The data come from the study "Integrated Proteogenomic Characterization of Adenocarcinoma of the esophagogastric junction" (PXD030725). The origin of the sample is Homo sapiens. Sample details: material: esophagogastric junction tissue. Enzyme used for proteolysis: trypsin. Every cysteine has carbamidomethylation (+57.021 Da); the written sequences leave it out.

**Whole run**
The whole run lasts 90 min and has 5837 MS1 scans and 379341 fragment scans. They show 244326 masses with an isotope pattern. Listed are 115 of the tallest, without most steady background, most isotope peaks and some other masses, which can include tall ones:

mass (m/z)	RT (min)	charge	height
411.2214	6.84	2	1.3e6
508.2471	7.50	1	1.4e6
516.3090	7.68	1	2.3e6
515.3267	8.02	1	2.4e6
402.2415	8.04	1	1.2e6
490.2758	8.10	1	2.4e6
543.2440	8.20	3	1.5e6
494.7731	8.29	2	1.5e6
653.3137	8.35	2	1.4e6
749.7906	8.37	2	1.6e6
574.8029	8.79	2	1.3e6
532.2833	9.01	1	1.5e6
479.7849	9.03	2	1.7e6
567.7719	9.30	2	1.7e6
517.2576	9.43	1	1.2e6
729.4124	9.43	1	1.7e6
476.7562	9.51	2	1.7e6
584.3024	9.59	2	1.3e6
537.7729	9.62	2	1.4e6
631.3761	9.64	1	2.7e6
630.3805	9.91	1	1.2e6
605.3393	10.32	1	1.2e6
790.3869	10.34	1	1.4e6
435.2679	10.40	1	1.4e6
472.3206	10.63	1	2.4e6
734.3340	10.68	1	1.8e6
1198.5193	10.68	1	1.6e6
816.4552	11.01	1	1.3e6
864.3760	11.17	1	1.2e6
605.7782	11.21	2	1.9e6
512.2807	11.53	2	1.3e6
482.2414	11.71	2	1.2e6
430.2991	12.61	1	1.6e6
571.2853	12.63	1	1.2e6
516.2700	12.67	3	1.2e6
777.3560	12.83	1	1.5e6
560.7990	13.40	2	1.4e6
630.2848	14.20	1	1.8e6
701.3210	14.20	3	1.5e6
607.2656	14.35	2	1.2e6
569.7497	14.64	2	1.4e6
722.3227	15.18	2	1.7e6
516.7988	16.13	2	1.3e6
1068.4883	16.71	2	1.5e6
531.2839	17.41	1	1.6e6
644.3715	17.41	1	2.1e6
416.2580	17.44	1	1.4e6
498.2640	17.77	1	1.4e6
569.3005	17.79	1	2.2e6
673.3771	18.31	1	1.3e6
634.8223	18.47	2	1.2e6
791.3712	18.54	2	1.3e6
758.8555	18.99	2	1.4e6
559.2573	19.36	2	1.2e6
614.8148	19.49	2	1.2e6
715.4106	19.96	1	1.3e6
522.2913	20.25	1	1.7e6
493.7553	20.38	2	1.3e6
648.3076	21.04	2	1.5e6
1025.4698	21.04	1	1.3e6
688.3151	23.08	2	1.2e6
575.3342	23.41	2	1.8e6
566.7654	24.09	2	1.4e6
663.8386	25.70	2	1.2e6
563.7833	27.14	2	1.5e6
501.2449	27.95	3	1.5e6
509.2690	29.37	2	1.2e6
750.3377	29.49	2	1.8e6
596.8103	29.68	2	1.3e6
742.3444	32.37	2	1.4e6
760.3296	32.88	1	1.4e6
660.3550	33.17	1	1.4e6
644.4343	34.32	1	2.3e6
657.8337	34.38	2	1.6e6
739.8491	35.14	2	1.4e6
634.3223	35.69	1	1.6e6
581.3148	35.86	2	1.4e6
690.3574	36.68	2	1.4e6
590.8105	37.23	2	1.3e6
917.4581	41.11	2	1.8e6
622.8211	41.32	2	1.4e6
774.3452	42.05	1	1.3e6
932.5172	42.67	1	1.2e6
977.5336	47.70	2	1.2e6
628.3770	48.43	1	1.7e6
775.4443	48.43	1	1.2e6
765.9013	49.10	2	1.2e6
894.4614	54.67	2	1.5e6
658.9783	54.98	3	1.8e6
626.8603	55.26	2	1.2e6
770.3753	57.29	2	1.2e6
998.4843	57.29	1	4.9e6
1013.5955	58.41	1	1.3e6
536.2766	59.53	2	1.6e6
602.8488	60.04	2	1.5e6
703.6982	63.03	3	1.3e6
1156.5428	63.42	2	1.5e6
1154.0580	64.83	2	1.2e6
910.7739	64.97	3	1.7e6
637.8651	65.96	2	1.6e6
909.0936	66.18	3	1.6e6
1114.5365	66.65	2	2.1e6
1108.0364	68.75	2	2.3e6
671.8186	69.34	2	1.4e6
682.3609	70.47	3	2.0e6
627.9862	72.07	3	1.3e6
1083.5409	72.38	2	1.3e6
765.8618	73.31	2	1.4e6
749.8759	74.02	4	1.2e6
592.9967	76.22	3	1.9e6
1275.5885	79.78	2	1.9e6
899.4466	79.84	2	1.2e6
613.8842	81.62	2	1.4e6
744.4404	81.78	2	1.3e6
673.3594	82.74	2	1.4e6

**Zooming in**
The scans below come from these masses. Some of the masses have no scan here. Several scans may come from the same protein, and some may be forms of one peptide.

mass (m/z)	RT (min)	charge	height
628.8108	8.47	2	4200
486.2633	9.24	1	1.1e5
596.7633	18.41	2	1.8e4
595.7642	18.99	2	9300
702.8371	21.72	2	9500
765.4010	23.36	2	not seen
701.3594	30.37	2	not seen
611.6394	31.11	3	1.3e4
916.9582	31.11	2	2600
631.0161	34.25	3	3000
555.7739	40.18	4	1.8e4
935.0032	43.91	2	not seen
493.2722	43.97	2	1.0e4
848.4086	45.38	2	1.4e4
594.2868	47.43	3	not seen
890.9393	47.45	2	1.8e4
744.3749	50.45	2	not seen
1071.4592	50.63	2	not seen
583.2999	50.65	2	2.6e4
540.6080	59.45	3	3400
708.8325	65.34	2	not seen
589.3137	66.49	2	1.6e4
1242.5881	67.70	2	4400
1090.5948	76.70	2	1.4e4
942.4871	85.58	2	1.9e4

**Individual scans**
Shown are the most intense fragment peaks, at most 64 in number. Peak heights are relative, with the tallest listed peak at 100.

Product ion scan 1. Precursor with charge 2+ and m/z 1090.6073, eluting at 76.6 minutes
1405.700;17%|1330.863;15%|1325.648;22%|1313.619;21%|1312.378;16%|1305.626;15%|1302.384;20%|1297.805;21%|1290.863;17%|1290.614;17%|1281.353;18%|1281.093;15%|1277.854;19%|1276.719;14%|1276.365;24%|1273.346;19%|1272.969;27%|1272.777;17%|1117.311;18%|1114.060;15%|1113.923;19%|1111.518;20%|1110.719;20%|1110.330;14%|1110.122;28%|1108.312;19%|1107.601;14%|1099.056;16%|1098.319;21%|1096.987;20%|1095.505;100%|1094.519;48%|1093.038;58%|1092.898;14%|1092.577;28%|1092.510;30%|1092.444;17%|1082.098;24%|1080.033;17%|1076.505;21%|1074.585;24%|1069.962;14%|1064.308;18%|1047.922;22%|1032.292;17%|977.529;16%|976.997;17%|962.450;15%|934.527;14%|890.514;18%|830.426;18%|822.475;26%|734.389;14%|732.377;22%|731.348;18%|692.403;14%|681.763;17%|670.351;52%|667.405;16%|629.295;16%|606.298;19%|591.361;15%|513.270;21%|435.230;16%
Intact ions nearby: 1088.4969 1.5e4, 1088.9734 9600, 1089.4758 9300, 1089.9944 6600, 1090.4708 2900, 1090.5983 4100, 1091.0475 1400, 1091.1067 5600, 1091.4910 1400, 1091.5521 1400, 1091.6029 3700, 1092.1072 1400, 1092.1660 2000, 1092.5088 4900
Possible peptides:
1. LGGSSGPLPQVIGLTASVGVGDAK (tentative, 60%)
Protein: Antiviral innate immune response receptor RIG-I (RIGI, O95786), if the peptide is right
Peak identities:
y8 732.377
y12 1074.585
parent-NH3++ 1082.098
b14 1276.719

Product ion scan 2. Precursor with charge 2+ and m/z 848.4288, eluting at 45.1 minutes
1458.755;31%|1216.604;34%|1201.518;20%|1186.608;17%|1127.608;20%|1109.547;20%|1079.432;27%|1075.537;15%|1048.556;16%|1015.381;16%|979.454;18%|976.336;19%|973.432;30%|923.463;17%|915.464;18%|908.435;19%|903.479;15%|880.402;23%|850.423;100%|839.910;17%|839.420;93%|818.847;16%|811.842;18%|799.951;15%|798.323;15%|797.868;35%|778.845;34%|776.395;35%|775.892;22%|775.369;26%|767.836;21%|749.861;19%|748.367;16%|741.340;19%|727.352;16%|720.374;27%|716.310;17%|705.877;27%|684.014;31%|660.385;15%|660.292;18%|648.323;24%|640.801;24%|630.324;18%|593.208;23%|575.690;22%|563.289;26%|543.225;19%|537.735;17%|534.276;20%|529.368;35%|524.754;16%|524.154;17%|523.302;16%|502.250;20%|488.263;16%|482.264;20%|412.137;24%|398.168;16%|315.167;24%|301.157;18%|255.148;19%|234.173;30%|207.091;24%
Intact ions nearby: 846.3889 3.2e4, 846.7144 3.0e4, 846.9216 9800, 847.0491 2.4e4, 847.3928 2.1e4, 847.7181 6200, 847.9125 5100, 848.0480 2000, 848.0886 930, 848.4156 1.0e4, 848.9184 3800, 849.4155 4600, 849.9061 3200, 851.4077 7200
Possible peptides:
1. HTQLTGPALEAWTDR (tentative, 60%)
Protein: Xylosyltransferase 2 (XYLT2, Q9H1B5), if the peptide is right
Peak identities:
b5-H2O 563.289
y5 648.323
y13-H2O++ 720.374
parent-H2O++ 839.420
parent-NH3++ 839.910
b10 1048.556
y11 1216.604

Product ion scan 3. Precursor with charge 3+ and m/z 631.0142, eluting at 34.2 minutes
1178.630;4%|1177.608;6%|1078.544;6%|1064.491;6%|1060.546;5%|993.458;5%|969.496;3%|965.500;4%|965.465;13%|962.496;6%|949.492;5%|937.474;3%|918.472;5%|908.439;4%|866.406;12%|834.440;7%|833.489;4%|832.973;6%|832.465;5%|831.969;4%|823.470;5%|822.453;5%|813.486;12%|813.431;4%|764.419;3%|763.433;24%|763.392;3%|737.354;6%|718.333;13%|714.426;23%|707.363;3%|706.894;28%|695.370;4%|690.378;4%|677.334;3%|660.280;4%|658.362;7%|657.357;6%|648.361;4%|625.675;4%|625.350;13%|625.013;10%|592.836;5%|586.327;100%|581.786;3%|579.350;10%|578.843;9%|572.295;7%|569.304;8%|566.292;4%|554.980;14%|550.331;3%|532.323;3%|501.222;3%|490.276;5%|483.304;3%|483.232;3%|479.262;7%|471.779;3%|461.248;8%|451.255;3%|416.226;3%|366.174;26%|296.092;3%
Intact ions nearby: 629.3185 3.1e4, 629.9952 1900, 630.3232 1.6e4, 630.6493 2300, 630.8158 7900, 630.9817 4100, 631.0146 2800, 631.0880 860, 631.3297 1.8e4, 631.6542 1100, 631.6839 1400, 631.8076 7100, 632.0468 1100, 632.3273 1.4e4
Possible peptides: unidentified

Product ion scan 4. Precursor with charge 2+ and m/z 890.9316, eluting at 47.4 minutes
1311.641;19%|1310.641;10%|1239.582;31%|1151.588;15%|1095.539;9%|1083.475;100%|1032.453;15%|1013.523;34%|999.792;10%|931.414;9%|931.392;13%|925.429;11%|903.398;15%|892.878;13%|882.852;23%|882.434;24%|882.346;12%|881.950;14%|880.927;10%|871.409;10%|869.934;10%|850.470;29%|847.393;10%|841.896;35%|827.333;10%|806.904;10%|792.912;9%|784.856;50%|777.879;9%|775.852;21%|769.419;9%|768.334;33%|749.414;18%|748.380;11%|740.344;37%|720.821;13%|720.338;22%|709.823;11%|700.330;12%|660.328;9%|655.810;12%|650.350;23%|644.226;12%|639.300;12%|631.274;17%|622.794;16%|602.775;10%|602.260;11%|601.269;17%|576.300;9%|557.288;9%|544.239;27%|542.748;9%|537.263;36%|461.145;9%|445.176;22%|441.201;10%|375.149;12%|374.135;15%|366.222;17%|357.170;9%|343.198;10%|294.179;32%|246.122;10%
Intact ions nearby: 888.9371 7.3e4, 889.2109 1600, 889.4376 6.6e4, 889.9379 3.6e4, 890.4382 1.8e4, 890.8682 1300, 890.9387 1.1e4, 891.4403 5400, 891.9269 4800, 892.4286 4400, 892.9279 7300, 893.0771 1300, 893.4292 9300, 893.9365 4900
Possible peptides:
1. VIEECHYTVLGDAFK (firm, 99%)
Protein: Antiviral innate immune response receptor RIG-I (RIGI, O95786)
Peak identities:
y2 294.179
y5 537.263
b10++ 622.794
b5 631.274
y6 650.350
y11++ 655.810
y12++ 720.338
y7 749.414
b6 768.334
y13-H2O++ 775.852
y13++ 784.856
y8 850.470
parent-NH3++ 882.434
a7 903.398
b7 931.392
y9 1013.523
b8 1032.453
y11 1310.641

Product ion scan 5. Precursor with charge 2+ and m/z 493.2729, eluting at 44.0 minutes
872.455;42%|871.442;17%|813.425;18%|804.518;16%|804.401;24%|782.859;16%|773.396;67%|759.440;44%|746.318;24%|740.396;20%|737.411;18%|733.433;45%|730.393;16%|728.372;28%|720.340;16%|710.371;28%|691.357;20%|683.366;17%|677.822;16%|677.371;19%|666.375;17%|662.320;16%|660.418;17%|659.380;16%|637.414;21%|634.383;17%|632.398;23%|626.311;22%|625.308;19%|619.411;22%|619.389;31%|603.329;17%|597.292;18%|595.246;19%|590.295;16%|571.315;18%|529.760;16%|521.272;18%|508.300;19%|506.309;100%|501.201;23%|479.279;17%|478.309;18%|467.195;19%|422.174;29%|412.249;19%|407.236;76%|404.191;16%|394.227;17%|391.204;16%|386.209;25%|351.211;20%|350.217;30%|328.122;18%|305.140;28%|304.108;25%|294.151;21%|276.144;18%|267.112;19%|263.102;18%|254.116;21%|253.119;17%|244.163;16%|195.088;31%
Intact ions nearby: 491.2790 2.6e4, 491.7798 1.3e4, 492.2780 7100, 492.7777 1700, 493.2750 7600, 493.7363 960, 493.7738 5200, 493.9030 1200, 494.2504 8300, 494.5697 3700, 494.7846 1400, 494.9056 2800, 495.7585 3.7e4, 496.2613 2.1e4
Possible peptides:
1. VIHGVINSF (firm, 98%)
Protein: Cullin-2 (CUL2, Q13617)
Peak identities:
y2 253.119
b3 350.217
b4 407.236
a5 478.309
b5 506.309
b6 619.389
b7 733.433
y7 773.396

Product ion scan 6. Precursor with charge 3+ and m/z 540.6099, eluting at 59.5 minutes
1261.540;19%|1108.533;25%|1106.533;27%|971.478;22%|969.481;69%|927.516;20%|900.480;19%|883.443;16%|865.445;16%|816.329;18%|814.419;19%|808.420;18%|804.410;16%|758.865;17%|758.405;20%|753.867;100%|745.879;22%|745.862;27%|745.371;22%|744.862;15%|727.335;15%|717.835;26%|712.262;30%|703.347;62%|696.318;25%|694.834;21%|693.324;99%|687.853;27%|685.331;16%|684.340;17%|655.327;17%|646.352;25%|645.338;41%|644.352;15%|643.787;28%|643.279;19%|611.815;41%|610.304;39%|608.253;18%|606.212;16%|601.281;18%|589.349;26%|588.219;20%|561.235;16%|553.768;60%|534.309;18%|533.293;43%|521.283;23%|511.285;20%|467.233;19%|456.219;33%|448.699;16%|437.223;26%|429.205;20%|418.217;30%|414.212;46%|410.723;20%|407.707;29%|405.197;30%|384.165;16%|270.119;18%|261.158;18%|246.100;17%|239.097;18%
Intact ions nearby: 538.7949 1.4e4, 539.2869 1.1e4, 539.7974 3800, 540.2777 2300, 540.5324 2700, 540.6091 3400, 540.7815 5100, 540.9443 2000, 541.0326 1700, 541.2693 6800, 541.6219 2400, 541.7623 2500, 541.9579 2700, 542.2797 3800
Possible peptides:
1. LTWLHYLCTGEVK (firm, 99%)
Protein: Cullin-2 (CUL2, Q13617)
Peak identities:
LHY internal 414.212
y5 533.293
y9++ 553.768
y10++ 610.304
y6 693.324
y11-NH3++ 694.834
y11++ 703.347
y12-H2O++ 744.862
y12-NH3++ 745.371
y12-NH3++ iso1 745.879
y12++ 753.867
b6 814.419
b7 927.516
y8 969.481
y9 1106.533

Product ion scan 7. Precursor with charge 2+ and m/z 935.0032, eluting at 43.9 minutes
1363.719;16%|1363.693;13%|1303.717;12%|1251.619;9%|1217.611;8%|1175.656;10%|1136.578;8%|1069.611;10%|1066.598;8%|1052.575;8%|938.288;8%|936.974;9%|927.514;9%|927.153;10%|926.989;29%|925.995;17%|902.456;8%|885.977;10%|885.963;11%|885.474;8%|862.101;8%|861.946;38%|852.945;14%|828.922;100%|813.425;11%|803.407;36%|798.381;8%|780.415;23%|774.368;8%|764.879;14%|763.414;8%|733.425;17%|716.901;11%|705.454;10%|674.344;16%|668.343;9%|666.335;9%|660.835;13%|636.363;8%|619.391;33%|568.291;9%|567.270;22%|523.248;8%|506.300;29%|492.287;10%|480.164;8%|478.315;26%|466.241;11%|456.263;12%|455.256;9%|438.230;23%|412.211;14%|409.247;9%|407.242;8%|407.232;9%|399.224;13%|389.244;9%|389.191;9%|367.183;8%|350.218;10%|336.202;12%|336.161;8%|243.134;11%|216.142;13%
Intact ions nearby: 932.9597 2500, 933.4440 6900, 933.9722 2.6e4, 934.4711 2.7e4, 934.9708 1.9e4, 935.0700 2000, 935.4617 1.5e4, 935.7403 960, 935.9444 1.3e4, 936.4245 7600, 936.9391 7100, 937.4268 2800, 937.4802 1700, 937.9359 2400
Against scan 5, the neutral mass is about 883.46 Da heavier. Shared peaks include that scan's b3, b4, b5, b6 and b7. Shifted by that mass: scan 5's y2 to 1136.578 (y9 here).
Possible peptides:
1. VIHGVINSFVHVEQYK (firm, 99%)
Protein: Cullin-2 (CUL2, Q13617)
Peak identities:
VHV internal 336.202
b3 350.218
b4 407.242
y3 438.230
b5 506.300
y4 567.270
b6 619.391
y5 666.335
b7 733.425
b14++ 780.415
y6 803.407
y14++ 828.922
b15-H2O++ 852.945
b15++ 861.946
y15++ 885.474
y15++ iso1 885.977
y7 902.456
parent-H2O++ 925.995
b10 1066.598
y9 1136.578
y11 1363.693

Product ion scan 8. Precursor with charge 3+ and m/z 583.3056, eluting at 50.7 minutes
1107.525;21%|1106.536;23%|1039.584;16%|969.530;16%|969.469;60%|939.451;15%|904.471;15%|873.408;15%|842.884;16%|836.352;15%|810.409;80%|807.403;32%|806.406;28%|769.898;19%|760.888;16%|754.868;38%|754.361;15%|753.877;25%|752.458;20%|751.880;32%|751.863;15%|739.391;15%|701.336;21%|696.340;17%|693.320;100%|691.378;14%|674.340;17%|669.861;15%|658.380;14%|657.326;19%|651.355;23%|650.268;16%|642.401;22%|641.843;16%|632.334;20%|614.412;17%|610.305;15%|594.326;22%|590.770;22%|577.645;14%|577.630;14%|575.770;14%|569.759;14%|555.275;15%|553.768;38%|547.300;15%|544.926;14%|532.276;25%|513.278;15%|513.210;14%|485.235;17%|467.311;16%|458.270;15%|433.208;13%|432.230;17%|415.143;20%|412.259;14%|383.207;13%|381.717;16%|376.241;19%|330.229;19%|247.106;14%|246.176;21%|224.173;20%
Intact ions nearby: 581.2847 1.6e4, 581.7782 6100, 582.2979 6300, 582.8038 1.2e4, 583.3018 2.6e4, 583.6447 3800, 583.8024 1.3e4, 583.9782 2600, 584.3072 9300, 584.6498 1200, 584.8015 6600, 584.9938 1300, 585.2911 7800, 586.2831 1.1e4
Relative to scan 6, this peptide measures about 128.09 Da heavier. The peaks in common include that scan's y6, y8, y9, y9++, y10++ and y12++.
Possible peptides:
1. KLTWLHYLCTGEVK (firm, 99%)
Protein: Cullin-2 (CUL2, Q13617)
Peak identities:
b2-H2O 224.173
b6-NH3++ 381.717
y8++ 485.235
y9++ 553.768
parent-NH3+++ 577.630
y10++ 610.305
b5 642.401
y6 693.320
b12++ 751.880
y12++ 753.877
y7 806.406
y13++ 810.409
y8 969.469
y9 1106.536

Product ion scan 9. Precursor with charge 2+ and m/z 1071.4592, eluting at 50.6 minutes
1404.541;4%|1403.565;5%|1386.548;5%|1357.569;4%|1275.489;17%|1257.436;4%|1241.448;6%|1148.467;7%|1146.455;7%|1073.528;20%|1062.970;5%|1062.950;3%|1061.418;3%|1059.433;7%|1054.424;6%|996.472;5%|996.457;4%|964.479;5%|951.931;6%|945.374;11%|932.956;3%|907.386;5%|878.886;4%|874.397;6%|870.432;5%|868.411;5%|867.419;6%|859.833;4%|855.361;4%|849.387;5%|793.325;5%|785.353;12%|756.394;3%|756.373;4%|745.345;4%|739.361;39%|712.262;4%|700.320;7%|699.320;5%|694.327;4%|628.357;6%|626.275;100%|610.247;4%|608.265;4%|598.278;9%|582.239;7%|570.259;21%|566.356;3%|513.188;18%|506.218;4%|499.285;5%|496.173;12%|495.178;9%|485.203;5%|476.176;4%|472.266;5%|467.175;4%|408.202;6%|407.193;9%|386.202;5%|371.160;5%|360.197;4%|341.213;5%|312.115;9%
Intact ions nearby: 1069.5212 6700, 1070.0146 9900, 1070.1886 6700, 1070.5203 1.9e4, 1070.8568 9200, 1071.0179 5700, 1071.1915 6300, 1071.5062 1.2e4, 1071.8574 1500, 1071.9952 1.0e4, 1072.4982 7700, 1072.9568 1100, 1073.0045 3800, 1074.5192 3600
Possible peptides:
1. (pyro)-QEASNLLQESNCSQYMEK (firm, 99%)
Protein: Cullin-2 (CUL2, Q13617)
Peak identities:
b3 312.115
ASNL internal 386.202
y3 407.193
b5-H2O 495.178
b5-NH3 496.173
b5 513.188
y4 570.259
a6 598.278
b6-H2O 608.265
b6 626.275
b7 739.361
y6 785.353
b8 867.419
y15-NH3++ 907.386
y7 945.374
b9 996.457
y8 1059.433
parent-NH3++ 1062.950
y9 1146.455
y10 1275.489
b12 1357.569
y11-NH3 1386.548
y11 1403.565

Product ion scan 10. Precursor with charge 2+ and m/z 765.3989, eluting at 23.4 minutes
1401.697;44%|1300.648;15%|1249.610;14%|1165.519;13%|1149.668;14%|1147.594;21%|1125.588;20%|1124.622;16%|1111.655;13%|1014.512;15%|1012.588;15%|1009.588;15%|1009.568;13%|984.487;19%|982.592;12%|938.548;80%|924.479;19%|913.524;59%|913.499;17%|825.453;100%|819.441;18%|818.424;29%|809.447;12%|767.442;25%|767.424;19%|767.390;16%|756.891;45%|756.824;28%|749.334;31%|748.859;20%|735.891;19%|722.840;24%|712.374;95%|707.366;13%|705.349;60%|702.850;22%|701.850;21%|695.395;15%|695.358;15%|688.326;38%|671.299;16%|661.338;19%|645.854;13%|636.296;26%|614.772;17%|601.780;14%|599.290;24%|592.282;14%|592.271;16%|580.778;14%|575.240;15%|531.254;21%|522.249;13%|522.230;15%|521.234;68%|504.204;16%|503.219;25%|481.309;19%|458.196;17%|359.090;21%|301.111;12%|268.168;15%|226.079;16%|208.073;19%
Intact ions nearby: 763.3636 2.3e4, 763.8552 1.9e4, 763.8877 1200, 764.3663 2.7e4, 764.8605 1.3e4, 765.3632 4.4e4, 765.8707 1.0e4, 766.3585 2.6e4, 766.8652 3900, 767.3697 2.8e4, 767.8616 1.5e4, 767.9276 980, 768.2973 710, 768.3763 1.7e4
Possible peptides:
1. KYNDALIISEHAR (firm, 99%)
Protein: Antiviral innate immune response receptor RIG-I (RIGI, O95786)
Peak identities:
b4-H2O 503.219
b4-NH3 504.204
b4 521.234
b5-NH3 575.240
b5 592.271
y5 599.290
b6-NH3 688.326
y6-NH3 695.358
b6 705.349
y6 712.374
parent-NH3++ 756.891
y7 825.453
b8-H2O 913.524
y8 938.548
y9 1009.588
y10 1124.622
b10 1147.594
y12 1401.697

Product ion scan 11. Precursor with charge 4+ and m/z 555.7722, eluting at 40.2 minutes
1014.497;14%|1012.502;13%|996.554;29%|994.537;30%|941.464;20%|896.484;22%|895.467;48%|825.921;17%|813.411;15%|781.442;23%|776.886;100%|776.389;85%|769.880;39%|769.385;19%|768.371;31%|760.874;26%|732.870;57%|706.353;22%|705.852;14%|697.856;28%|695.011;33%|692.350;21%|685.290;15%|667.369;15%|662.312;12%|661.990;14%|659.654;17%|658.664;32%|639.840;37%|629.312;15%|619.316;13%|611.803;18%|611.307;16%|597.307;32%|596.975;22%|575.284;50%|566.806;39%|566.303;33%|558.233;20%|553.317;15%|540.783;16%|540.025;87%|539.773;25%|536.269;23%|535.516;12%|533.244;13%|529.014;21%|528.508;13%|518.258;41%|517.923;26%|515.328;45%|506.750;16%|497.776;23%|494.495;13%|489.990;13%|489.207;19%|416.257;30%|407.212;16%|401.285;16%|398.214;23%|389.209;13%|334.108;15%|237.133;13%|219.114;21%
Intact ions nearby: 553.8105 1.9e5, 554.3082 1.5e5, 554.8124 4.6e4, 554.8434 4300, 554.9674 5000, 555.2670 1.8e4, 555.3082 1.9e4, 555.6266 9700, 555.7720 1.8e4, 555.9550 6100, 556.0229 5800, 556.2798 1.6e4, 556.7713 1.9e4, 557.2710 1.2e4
Possible peptides:
1. M(ox)VADHLQFLHAECHNIIR (good, 90%)
Protein: Cullin-2 (CUL2, Q13617)
Peak identities:
a2 219.114
y3 401.285
y8++ 506.750
y4 515.328
b9++ 536.269
parent-CH4SO++++ 539.773
y9++ 575.284
b6-CH4SO 619.316
y16+++ 658.664
y12-NH3++ 760.874
y12++ 769.385
y13++ 825.921
y7 941.464
y8 1012.502
b17-H2O++ 1014.497

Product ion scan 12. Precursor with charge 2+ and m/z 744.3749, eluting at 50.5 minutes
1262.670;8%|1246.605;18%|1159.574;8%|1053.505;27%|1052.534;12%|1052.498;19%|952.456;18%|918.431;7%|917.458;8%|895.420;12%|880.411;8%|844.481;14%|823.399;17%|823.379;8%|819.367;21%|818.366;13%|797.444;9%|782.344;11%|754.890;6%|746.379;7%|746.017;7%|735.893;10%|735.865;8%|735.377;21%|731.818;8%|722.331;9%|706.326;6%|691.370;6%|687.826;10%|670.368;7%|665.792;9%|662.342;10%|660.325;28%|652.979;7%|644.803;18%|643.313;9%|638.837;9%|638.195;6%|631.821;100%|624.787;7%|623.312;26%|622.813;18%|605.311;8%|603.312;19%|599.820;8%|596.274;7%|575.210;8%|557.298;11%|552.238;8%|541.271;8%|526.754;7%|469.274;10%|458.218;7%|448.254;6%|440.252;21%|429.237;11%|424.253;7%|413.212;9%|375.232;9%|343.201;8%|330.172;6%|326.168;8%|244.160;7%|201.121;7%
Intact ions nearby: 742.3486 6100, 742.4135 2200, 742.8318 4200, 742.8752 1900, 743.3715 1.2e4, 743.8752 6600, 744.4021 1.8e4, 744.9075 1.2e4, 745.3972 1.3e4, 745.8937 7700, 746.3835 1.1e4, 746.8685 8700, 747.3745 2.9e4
Possible peptides:
1. LQSLEVGTDWDPK (good, 90%)
Protein: Xylosyltransferase 2 (XYLT2, Q9H1B5)
Peak identities:
b4-H2O 424.253
b6 670.368
y12++ 687.826
parent-H2O++ 735.377
parent-NH3++ 735.865
y7 818.366
y10 1159.574
y11 1246.605

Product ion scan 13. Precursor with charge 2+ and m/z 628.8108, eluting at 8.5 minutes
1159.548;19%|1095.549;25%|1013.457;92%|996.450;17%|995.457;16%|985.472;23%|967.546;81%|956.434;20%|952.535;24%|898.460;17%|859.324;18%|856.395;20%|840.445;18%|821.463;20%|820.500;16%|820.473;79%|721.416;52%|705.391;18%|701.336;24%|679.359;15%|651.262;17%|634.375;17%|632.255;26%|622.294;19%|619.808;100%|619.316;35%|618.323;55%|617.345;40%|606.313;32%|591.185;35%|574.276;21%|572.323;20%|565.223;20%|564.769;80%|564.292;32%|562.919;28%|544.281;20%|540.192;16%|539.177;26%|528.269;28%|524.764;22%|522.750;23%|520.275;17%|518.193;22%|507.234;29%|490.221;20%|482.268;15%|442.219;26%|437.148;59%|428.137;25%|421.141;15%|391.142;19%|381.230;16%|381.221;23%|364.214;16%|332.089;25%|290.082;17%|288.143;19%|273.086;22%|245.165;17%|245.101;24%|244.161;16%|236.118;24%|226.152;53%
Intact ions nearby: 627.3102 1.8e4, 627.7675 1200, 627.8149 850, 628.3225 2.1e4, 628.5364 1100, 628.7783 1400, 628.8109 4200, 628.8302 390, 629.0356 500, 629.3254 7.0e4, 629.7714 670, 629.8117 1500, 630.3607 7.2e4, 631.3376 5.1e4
Possible peptides:
1. ECFVSRPHPK (firm, 99%)
Protein: Antiviral innate immune response receptor RIG-I (RIGI, O95786)
Peak identities:
y2-H2O 226.152
y2 244.161
b2 290.082
y3 381.221
b3 437.148
b8++ 507.234
y9++ 564.292
y5-NH3 617.345
parent-H2O++ 619.808
y5 634.375
y6 721.416
y7 820.473
y8 967.546
b8-H2O 995.457
b8-NH3 996.450
b8 1013.457

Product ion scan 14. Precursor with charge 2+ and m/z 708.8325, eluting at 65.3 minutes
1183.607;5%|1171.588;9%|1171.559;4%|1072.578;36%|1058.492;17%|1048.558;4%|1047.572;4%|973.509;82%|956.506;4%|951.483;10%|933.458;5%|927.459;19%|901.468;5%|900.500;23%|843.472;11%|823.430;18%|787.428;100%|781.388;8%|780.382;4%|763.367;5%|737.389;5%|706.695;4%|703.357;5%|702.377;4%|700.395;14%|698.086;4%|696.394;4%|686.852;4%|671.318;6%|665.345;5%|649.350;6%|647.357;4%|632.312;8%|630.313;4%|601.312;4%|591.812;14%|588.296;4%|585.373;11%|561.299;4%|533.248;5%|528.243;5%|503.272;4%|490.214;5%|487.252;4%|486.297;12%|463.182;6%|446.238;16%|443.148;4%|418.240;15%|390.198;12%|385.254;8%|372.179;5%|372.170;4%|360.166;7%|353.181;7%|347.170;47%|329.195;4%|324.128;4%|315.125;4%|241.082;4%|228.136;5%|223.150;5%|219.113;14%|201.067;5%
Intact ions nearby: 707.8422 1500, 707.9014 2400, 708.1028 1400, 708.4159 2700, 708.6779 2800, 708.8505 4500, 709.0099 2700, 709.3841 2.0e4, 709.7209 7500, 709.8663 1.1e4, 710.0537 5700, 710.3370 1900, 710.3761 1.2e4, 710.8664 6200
Possible peptides:
1. NMIMFNYLDQK (good, 85%)
Protein: Antiviral innate immune response receptor RIG-I (RIGI, O95786)
Peak identities:
y3 390.198
b4 490.214
y4 503.272
y6-NH3 763.367
y6 780.382
y7 927.459
y8 1058.492
y9 1171.588

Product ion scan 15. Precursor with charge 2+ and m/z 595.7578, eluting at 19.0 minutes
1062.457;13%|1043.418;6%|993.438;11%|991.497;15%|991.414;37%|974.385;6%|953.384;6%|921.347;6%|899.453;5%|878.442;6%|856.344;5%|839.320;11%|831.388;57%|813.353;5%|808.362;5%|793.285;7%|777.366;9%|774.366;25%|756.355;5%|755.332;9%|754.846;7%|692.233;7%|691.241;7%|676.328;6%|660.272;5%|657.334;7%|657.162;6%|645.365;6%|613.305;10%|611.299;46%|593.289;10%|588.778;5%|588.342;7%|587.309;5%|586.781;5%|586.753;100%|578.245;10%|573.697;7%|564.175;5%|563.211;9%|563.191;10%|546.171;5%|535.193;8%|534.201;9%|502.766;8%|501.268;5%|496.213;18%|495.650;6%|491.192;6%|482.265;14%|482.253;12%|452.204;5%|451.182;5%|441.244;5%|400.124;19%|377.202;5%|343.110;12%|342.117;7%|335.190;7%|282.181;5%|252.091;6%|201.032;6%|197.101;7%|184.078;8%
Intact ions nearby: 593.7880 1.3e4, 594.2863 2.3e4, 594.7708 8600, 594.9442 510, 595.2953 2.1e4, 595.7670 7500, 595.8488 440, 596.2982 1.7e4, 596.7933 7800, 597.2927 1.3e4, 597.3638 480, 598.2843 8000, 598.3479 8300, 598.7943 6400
Possible peptides:
1. QACGYEFTSK (firm, 99%)
Protein: Cullin-2 (CUL2, Q13617)
Peak identities:
y3 335.190
b3-H2O 342.117
b3-NH3 343.110
b4-NH3 400.124
y4 482.265
y8++ 496.213
b5-NH3 563.191
parent-H2O++ 586.753
y5-H2O 593.289
y5 611.299
b6-H2O 691.241
b6-NH3 692.233
y6-H2O 756.355
y6 774.366
y7 831.388
b7 856.344
y8-NH3 974.385
y8 991.414
y9 1062.457

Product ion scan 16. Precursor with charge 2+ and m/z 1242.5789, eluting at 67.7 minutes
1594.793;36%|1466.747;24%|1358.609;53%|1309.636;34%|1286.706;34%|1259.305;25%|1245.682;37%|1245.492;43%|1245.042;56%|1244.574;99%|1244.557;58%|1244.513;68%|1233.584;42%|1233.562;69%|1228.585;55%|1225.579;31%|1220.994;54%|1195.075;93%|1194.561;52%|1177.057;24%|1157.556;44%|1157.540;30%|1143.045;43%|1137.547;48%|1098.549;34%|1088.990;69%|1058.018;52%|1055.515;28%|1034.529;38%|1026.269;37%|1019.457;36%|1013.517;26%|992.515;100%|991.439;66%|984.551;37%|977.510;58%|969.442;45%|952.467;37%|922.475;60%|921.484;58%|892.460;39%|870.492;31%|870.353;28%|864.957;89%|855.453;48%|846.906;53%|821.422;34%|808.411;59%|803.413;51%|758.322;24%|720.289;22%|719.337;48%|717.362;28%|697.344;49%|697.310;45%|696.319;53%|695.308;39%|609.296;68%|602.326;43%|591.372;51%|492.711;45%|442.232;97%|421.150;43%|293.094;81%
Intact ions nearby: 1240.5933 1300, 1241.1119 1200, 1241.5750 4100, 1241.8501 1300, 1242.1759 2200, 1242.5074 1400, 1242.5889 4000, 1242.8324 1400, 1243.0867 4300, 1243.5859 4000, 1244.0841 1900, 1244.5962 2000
Possible peptides:
1. ASGDHNILIATSVADEGIDIAQCN (good, 90%)
Protein: Antiviral innate immune response receptor RIG-I (RIGI, O95786)
Peak identities:
y2 293.094
y3 421.150
b7 695.308
y6 720.289
b8 808.411
b9 921.484
b10 992.515
y9 1019.457
parent-H2O++ 1233.584
b16 1594.793

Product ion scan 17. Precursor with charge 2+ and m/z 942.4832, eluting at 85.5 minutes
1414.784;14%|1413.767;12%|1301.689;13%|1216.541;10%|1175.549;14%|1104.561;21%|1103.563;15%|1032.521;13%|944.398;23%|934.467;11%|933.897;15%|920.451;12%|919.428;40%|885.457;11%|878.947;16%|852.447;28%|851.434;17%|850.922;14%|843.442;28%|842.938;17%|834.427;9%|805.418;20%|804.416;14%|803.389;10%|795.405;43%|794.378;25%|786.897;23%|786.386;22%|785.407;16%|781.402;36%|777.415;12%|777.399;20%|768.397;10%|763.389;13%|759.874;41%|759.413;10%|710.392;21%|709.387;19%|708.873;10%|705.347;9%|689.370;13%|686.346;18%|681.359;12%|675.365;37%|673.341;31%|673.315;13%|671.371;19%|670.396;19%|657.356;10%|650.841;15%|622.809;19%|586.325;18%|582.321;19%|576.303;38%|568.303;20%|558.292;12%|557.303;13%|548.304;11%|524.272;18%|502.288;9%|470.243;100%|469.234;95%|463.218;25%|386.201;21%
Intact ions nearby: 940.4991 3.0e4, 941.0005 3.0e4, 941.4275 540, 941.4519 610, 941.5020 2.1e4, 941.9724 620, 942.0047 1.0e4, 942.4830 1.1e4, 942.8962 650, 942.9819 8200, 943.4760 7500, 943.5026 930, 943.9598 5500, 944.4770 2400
Possible peptides:
1. IESFVVEDIATGVQTLY (good, 90%)
Protein: Antiviral innate immune response receptor RIG-I (RIGI, O95786)
Peak identities:
TGVQ internal 386.201
ESFV internal 463.218
y4 524.272
a5 548.304
b5-H2O 558.292
b5 576.303
b6-H2O 657.356
b6 675.365
y7-H2O 763.389
y7 781.402
b7 804.416
y8-H2O 834.427
y8 852.447
b8 919.428
b9 1032.521
b10 1103.563

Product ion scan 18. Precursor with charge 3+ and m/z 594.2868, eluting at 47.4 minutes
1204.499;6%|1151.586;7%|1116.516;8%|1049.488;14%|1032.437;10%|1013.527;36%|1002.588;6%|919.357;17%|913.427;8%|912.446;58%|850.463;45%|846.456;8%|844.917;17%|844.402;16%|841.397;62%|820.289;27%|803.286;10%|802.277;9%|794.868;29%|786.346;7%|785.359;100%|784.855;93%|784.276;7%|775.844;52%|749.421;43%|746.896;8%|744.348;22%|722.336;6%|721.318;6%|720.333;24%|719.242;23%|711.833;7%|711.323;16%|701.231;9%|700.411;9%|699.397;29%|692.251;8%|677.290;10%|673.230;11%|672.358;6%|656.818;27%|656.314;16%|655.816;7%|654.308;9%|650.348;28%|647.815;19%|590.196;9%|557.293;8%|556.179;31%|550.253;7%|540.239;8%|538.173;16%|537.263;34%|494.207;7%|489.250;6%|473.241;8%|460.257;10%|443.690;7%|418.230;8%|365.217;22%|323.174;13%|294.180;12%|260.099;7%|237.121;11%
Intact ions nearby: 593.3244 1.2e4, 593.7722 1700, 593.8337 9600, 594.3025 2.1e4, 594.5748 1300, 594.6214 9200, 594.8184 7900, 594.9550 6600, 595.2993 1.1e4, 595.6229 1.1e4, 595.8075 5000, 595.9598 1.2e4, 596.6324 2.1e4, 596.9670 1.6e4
Same neutral mass as scan 4, in a different charge state and at about the same time. Recurring here: scan 4's y5, y6, y7, y8, y9, y11++, y12++ and y13++.
Possible peptides:
1. VIEECHYTVLGDAFK (firm, 99%)
Protein: Antiviral innate immune response receptor RIG-I (RIGI, O95786)
Peak identities:
y2 294.180
y3 365.217
y5 537.263
EECH internal 556.179
y6 650.348
y11++ 655.816
y12-H2O++ 711.323
y12++ 720.333
b13++ 744.348
y7 749.421
y13-H2O++ 775.844
y13++ 784.855
y13++ iso1 785.359
y14++ 841.397
y8 850.463
y9 1013.527
b8 1032.437

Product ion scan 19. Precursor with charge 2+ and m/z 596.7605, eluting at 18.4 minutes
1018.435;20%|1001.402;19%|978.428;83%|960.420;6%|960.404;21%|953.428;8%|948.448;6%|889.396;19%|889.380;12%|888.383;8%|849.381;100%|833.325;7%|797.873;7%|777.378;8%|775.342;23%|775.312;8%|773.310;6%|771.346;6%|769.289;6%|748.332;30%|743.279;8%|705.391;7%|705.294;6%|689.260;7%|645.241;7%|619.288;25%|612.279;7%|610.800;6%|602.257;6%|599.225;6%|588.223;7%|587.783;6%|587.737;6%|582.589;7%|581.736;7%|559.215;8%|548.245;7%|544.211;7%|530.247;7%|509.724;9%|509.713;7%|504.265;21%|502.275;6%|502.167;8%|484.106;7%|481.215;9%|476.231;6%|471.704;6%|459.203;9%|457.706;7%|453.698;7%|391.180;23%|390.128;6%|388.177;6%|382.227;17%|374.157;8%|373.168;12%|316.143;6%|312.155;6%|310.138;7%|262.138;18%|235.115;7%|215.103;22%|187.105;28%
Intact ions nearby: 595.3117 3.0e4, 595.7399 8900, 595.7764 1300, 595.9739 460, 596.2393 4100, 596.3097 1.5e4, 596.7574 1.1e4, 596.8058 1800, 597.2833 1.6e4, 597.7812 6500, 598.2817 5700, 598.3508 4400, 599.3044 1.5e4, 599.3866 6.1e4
Possible peptides:
1. DVETEDLEDK (firm, 99%)
Protein: Antiviral innate immune response receptor RIG-I (RIGI, O95786)
Peak identities:
a2 187.105
b2 215.103
y2 262.138
y3-H2O 373.168
y3-NH3 374.157
y3 391.180
y4 504.265
y9-H2O++ 530.247
y5-NH3 602.257
y5 619.288
b6 689.260
y6 748.332
y7 849.381
y8-H2O 960.420
y8 978.428

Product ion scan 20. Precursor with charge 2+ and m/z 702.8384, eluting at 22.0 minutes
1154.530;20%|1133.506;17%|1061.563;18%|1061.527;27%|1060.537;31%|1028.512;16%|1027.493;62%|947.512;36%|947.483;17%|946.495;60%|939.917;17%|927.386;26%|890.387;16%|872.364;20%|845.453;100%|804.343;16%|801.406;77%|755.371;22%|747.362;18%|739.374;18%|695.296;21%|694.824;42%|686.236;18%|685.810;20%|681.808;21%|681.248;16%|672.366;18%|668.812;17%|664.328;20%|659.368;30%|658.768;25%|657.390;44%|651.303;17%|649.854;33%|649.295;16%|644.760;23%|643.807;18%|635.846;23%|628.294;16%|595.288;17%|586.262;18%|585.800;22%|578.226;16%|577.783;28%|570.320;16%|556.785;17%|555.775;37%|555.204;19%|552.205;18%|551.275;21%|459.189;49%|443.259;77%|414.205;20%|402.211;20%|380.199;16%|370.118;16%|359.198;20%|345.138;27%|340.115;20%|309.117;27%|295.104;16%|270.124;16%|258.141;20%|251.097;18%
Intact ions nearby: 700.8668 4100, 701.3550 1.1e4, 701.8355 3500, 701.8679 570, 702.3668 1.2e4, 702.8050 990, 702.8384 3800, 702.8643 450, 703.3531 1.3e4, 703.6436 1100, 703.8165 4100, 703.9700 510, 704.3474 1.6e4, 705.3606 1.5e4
Possible peptides:
1. TN(deam)QNTGMTLPAQK (fair, 75%)
2. TNQ(deam)NTGMTLPAQK (speculative, 5%)
Protein: Antiviral innate immune response receptor RIG-I (RIGI, O95786), if the peptide is right
Peak identities for the first candidate:
y2-NH3 258.141
b3 345.138
y4 443.259
y11-H2O++ 585.800
y12-NH3++ 643.807
y6 657.390
y8 845.453
y9 946.495
y10 1060.537

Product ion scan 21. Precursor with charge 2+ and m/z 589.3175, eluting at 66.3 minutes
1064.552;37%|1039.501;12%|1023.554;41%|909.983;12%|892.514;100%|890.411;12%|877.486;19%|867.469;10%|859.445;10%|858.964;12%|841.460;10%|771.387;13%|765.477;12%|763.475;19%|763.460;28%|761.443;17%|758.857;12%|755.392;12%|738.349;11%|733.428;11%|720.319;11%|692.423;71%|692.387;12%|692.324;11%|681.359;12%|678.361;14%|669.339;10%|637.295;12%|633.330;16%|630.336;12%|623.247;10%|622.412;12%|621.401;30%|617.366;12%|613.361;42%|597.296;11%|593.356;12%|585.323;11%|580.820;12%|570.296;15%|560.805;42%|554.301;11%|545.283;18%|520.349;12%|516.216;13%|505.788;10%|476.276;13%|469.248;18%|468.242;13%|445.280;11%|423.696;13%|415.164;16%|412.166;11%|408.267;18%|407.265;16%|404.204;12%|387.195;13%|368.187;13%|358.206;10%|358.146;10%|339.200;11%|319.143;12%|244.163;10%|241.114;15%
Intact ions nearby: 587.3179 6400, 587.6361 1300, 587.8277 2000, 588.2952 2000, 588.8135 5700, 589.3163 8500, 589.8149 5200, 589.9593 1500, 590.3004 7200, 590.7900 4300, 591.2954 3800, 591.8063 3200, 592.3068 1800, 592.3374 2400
Possible peptides:
1. GPMEAATLFLK (firm, 99%)
Protein: Antiviral innate immune response receptor RIG-I (RIGI, O95786)
Peak identities:
PME internal 358.146
y3 407.265
b4 415.164
y4 520.349
y10++ 560.805
y5 621.401
y7 763.475
y8 892.514
y9 1023.554

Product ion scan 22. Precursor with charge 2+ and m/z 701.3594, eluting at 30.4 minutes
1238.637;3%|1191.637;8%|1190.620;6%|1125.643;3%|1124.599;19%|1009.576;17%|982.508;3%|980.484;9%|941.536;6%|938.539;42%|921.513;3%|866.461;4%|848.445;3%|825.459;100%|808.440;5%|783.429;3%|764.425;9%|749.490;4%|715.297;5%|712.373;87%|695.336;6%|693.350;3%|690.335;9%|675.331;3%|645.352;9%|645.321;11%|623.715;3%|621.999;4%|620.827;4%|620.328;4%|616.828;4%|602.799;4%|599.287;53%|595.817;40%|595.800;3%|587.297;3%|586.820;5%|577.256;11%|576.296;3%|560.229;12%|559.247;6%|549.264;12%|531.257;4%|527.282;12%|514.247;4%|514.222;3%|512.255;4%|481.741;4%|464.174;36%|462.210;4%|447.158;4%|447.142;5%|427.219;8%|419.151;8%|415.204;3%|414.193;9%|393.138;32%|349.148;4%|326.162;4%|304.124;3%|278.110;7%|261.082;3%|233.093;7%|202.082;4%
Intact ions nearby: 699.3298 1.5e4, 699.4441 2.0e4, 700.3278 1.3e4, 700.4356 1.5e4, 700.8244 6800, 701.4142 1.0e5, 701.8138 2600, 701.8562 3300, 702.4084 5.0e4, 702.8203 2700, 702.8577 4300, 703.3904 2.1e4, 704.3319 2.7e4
Relative to scan 10, the neutral mass is about 128.08 Da lighter. Shared peaks include scan 10's y5, y6, y7, y8, y9 and y10. Moved by the same mass: scan 10's b6 to 577.256 (b5 here).
Possible peptides:
1. YNDALIISEHAR (firm, 99%)
Protein: Antiviral innate immune response receptor RIG-I (RIGI, O95786)
Peak identities:
b2-NH3 261.082
b2 278.110
b3 393.138
NDAL internal 414.193
b4-NH3 447.158
b4 464.174
y4 512.255
a5 549.264
b5-H2O 559.247
b5-NH3 560.229
b5 577.256
y5 599.287
b6 690.335
y6-NH3 695.336
y6 712.373
y7-NH3 808.440
y7 825.459
y8-NH3 921.513
y8 938.539
y9 1009.576
y10 1124.599
y11 1238.637

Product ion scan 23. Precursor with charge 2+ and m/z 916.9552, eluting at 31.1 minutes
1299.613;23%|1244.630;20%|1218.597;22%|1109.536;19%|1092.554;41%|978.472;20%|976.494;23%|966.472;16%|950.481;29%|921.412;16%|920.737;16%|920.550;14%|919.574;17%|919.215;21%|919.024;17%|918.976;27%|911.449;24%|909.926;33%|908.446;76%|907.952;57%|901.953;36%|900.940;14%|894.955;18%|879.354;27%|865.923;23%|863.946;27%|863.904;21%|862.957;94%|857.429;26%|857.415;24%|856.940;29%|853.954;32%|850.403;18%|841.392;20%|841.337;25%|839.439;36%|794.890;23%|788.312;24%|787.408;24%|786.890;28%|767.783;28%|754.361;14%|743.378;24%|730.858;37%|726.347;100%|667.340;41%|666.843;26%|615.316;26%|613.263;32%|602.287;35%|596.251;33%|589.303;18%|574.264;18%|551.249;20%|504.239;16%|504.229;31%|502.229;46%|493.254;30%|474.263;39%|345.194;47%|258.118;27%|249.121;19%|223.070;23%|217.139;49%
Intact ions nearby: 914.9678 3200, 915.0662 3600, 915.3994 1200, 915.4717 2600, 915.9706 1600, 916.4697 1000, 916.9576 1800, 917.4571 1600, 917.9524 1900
Possible peptides:
1. MIQELQNHIHDEGLR (firm, 99%)
Protein: Cullin-2 (CUL2, Q13617)
Peak identities:
a2 217.139
a3 345.194
y4 474.263
LQNH internal 493.254
b4 502.229
y5 589.303
b5 615.316
y6 726.347
y12++ 730.858
b6 743.378
y13++ 794.890
y7 839.439
b7 857.415
parent-H2O++ 907.952
parent-NH3++ 908.446
y8 976.494
y10 1218.597
b10 1244.630

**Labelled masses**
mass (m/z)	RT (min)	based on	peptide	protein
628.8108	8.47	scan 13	ECFVSRPHPK	RIGI
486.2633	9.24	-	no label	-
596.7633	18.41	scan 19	DVETEDLEDK	RIGI
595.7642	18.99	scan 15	QACGYEFTSK	CUL2
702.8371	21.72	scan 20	TN(deam)QNTGMTLPAQK (uncertain)	RIGI, if the peptide is right
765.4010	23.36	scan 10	KYNDALIISEHAR	RIGI
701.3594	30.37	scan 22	YNDALIISEHAR	RIGI
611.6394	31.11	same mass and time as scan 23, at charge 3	MIQELQNHIHDEGLR	CUL2
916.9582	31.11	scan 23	MIQELQNHIHDEGLR	CUL2
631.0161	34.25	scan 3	no label	-
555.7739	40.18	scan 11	M(ox)VADHLQFLHAECHNIIR	CUL2
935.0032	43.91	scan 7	VIHGVINSFVHVEQYK	CUL2
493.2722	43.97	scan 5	VIHGVINSF	CUL2
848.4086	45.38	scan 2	HTQLTGPALEAWTDR (uncertain)	XYLT2, if the peptide is right
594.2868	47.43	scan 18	VIEECHYTVLGDAFK	RIGI
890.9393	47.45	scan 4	VIEECHYTVLGDAFK	RIGI
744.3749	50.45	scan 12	LQSLEVGTDWDPK	XYLT2
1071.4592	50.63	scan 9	(pyro)-QEASNLLQESNCSQYMEK	CUL2
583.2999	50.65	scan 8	KLTWLHYLCTGEVK	CUL2
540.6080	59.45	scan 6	LTWLHYLCTGEVK	CUL2
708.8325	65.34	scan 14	NMIMFNYLDQK	RIGI
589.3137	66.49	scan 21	GPMEAATLFLK	RIGI
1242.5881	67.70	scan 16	ASGDHNILIATSVADEGIDIAQCN	RIGI
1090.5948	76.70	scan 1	LGGSSGPLPQVIGLTASVGVGDAK (uncertain)	RIGI, if the peptide is right
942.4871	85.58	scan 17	IESFVVEDIATGVQTLY	RIGI

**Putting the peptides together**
- Scans 4, 10, 13, 14, 16, 17, 18, 19, 21 and 22: 9 peptides of Antiviral innate immune response receptor RIG-I (RIGI, O95786). These scans cover residues 49-59, 194-203, 384-394, 547-559, 687-710, 825-849 and 889-905 of its 925 residues. Scans 1 and 20 may belong here too.
- Scans 5, 6, 7, 8, 9, 11, 15 and 23: 8 peptides of Cullin-2 (CUL2, Q13617). These scans cover residues 180-195, 221-238, 270-287, 311-325, 463-472 and 552-565 of its 745 residues.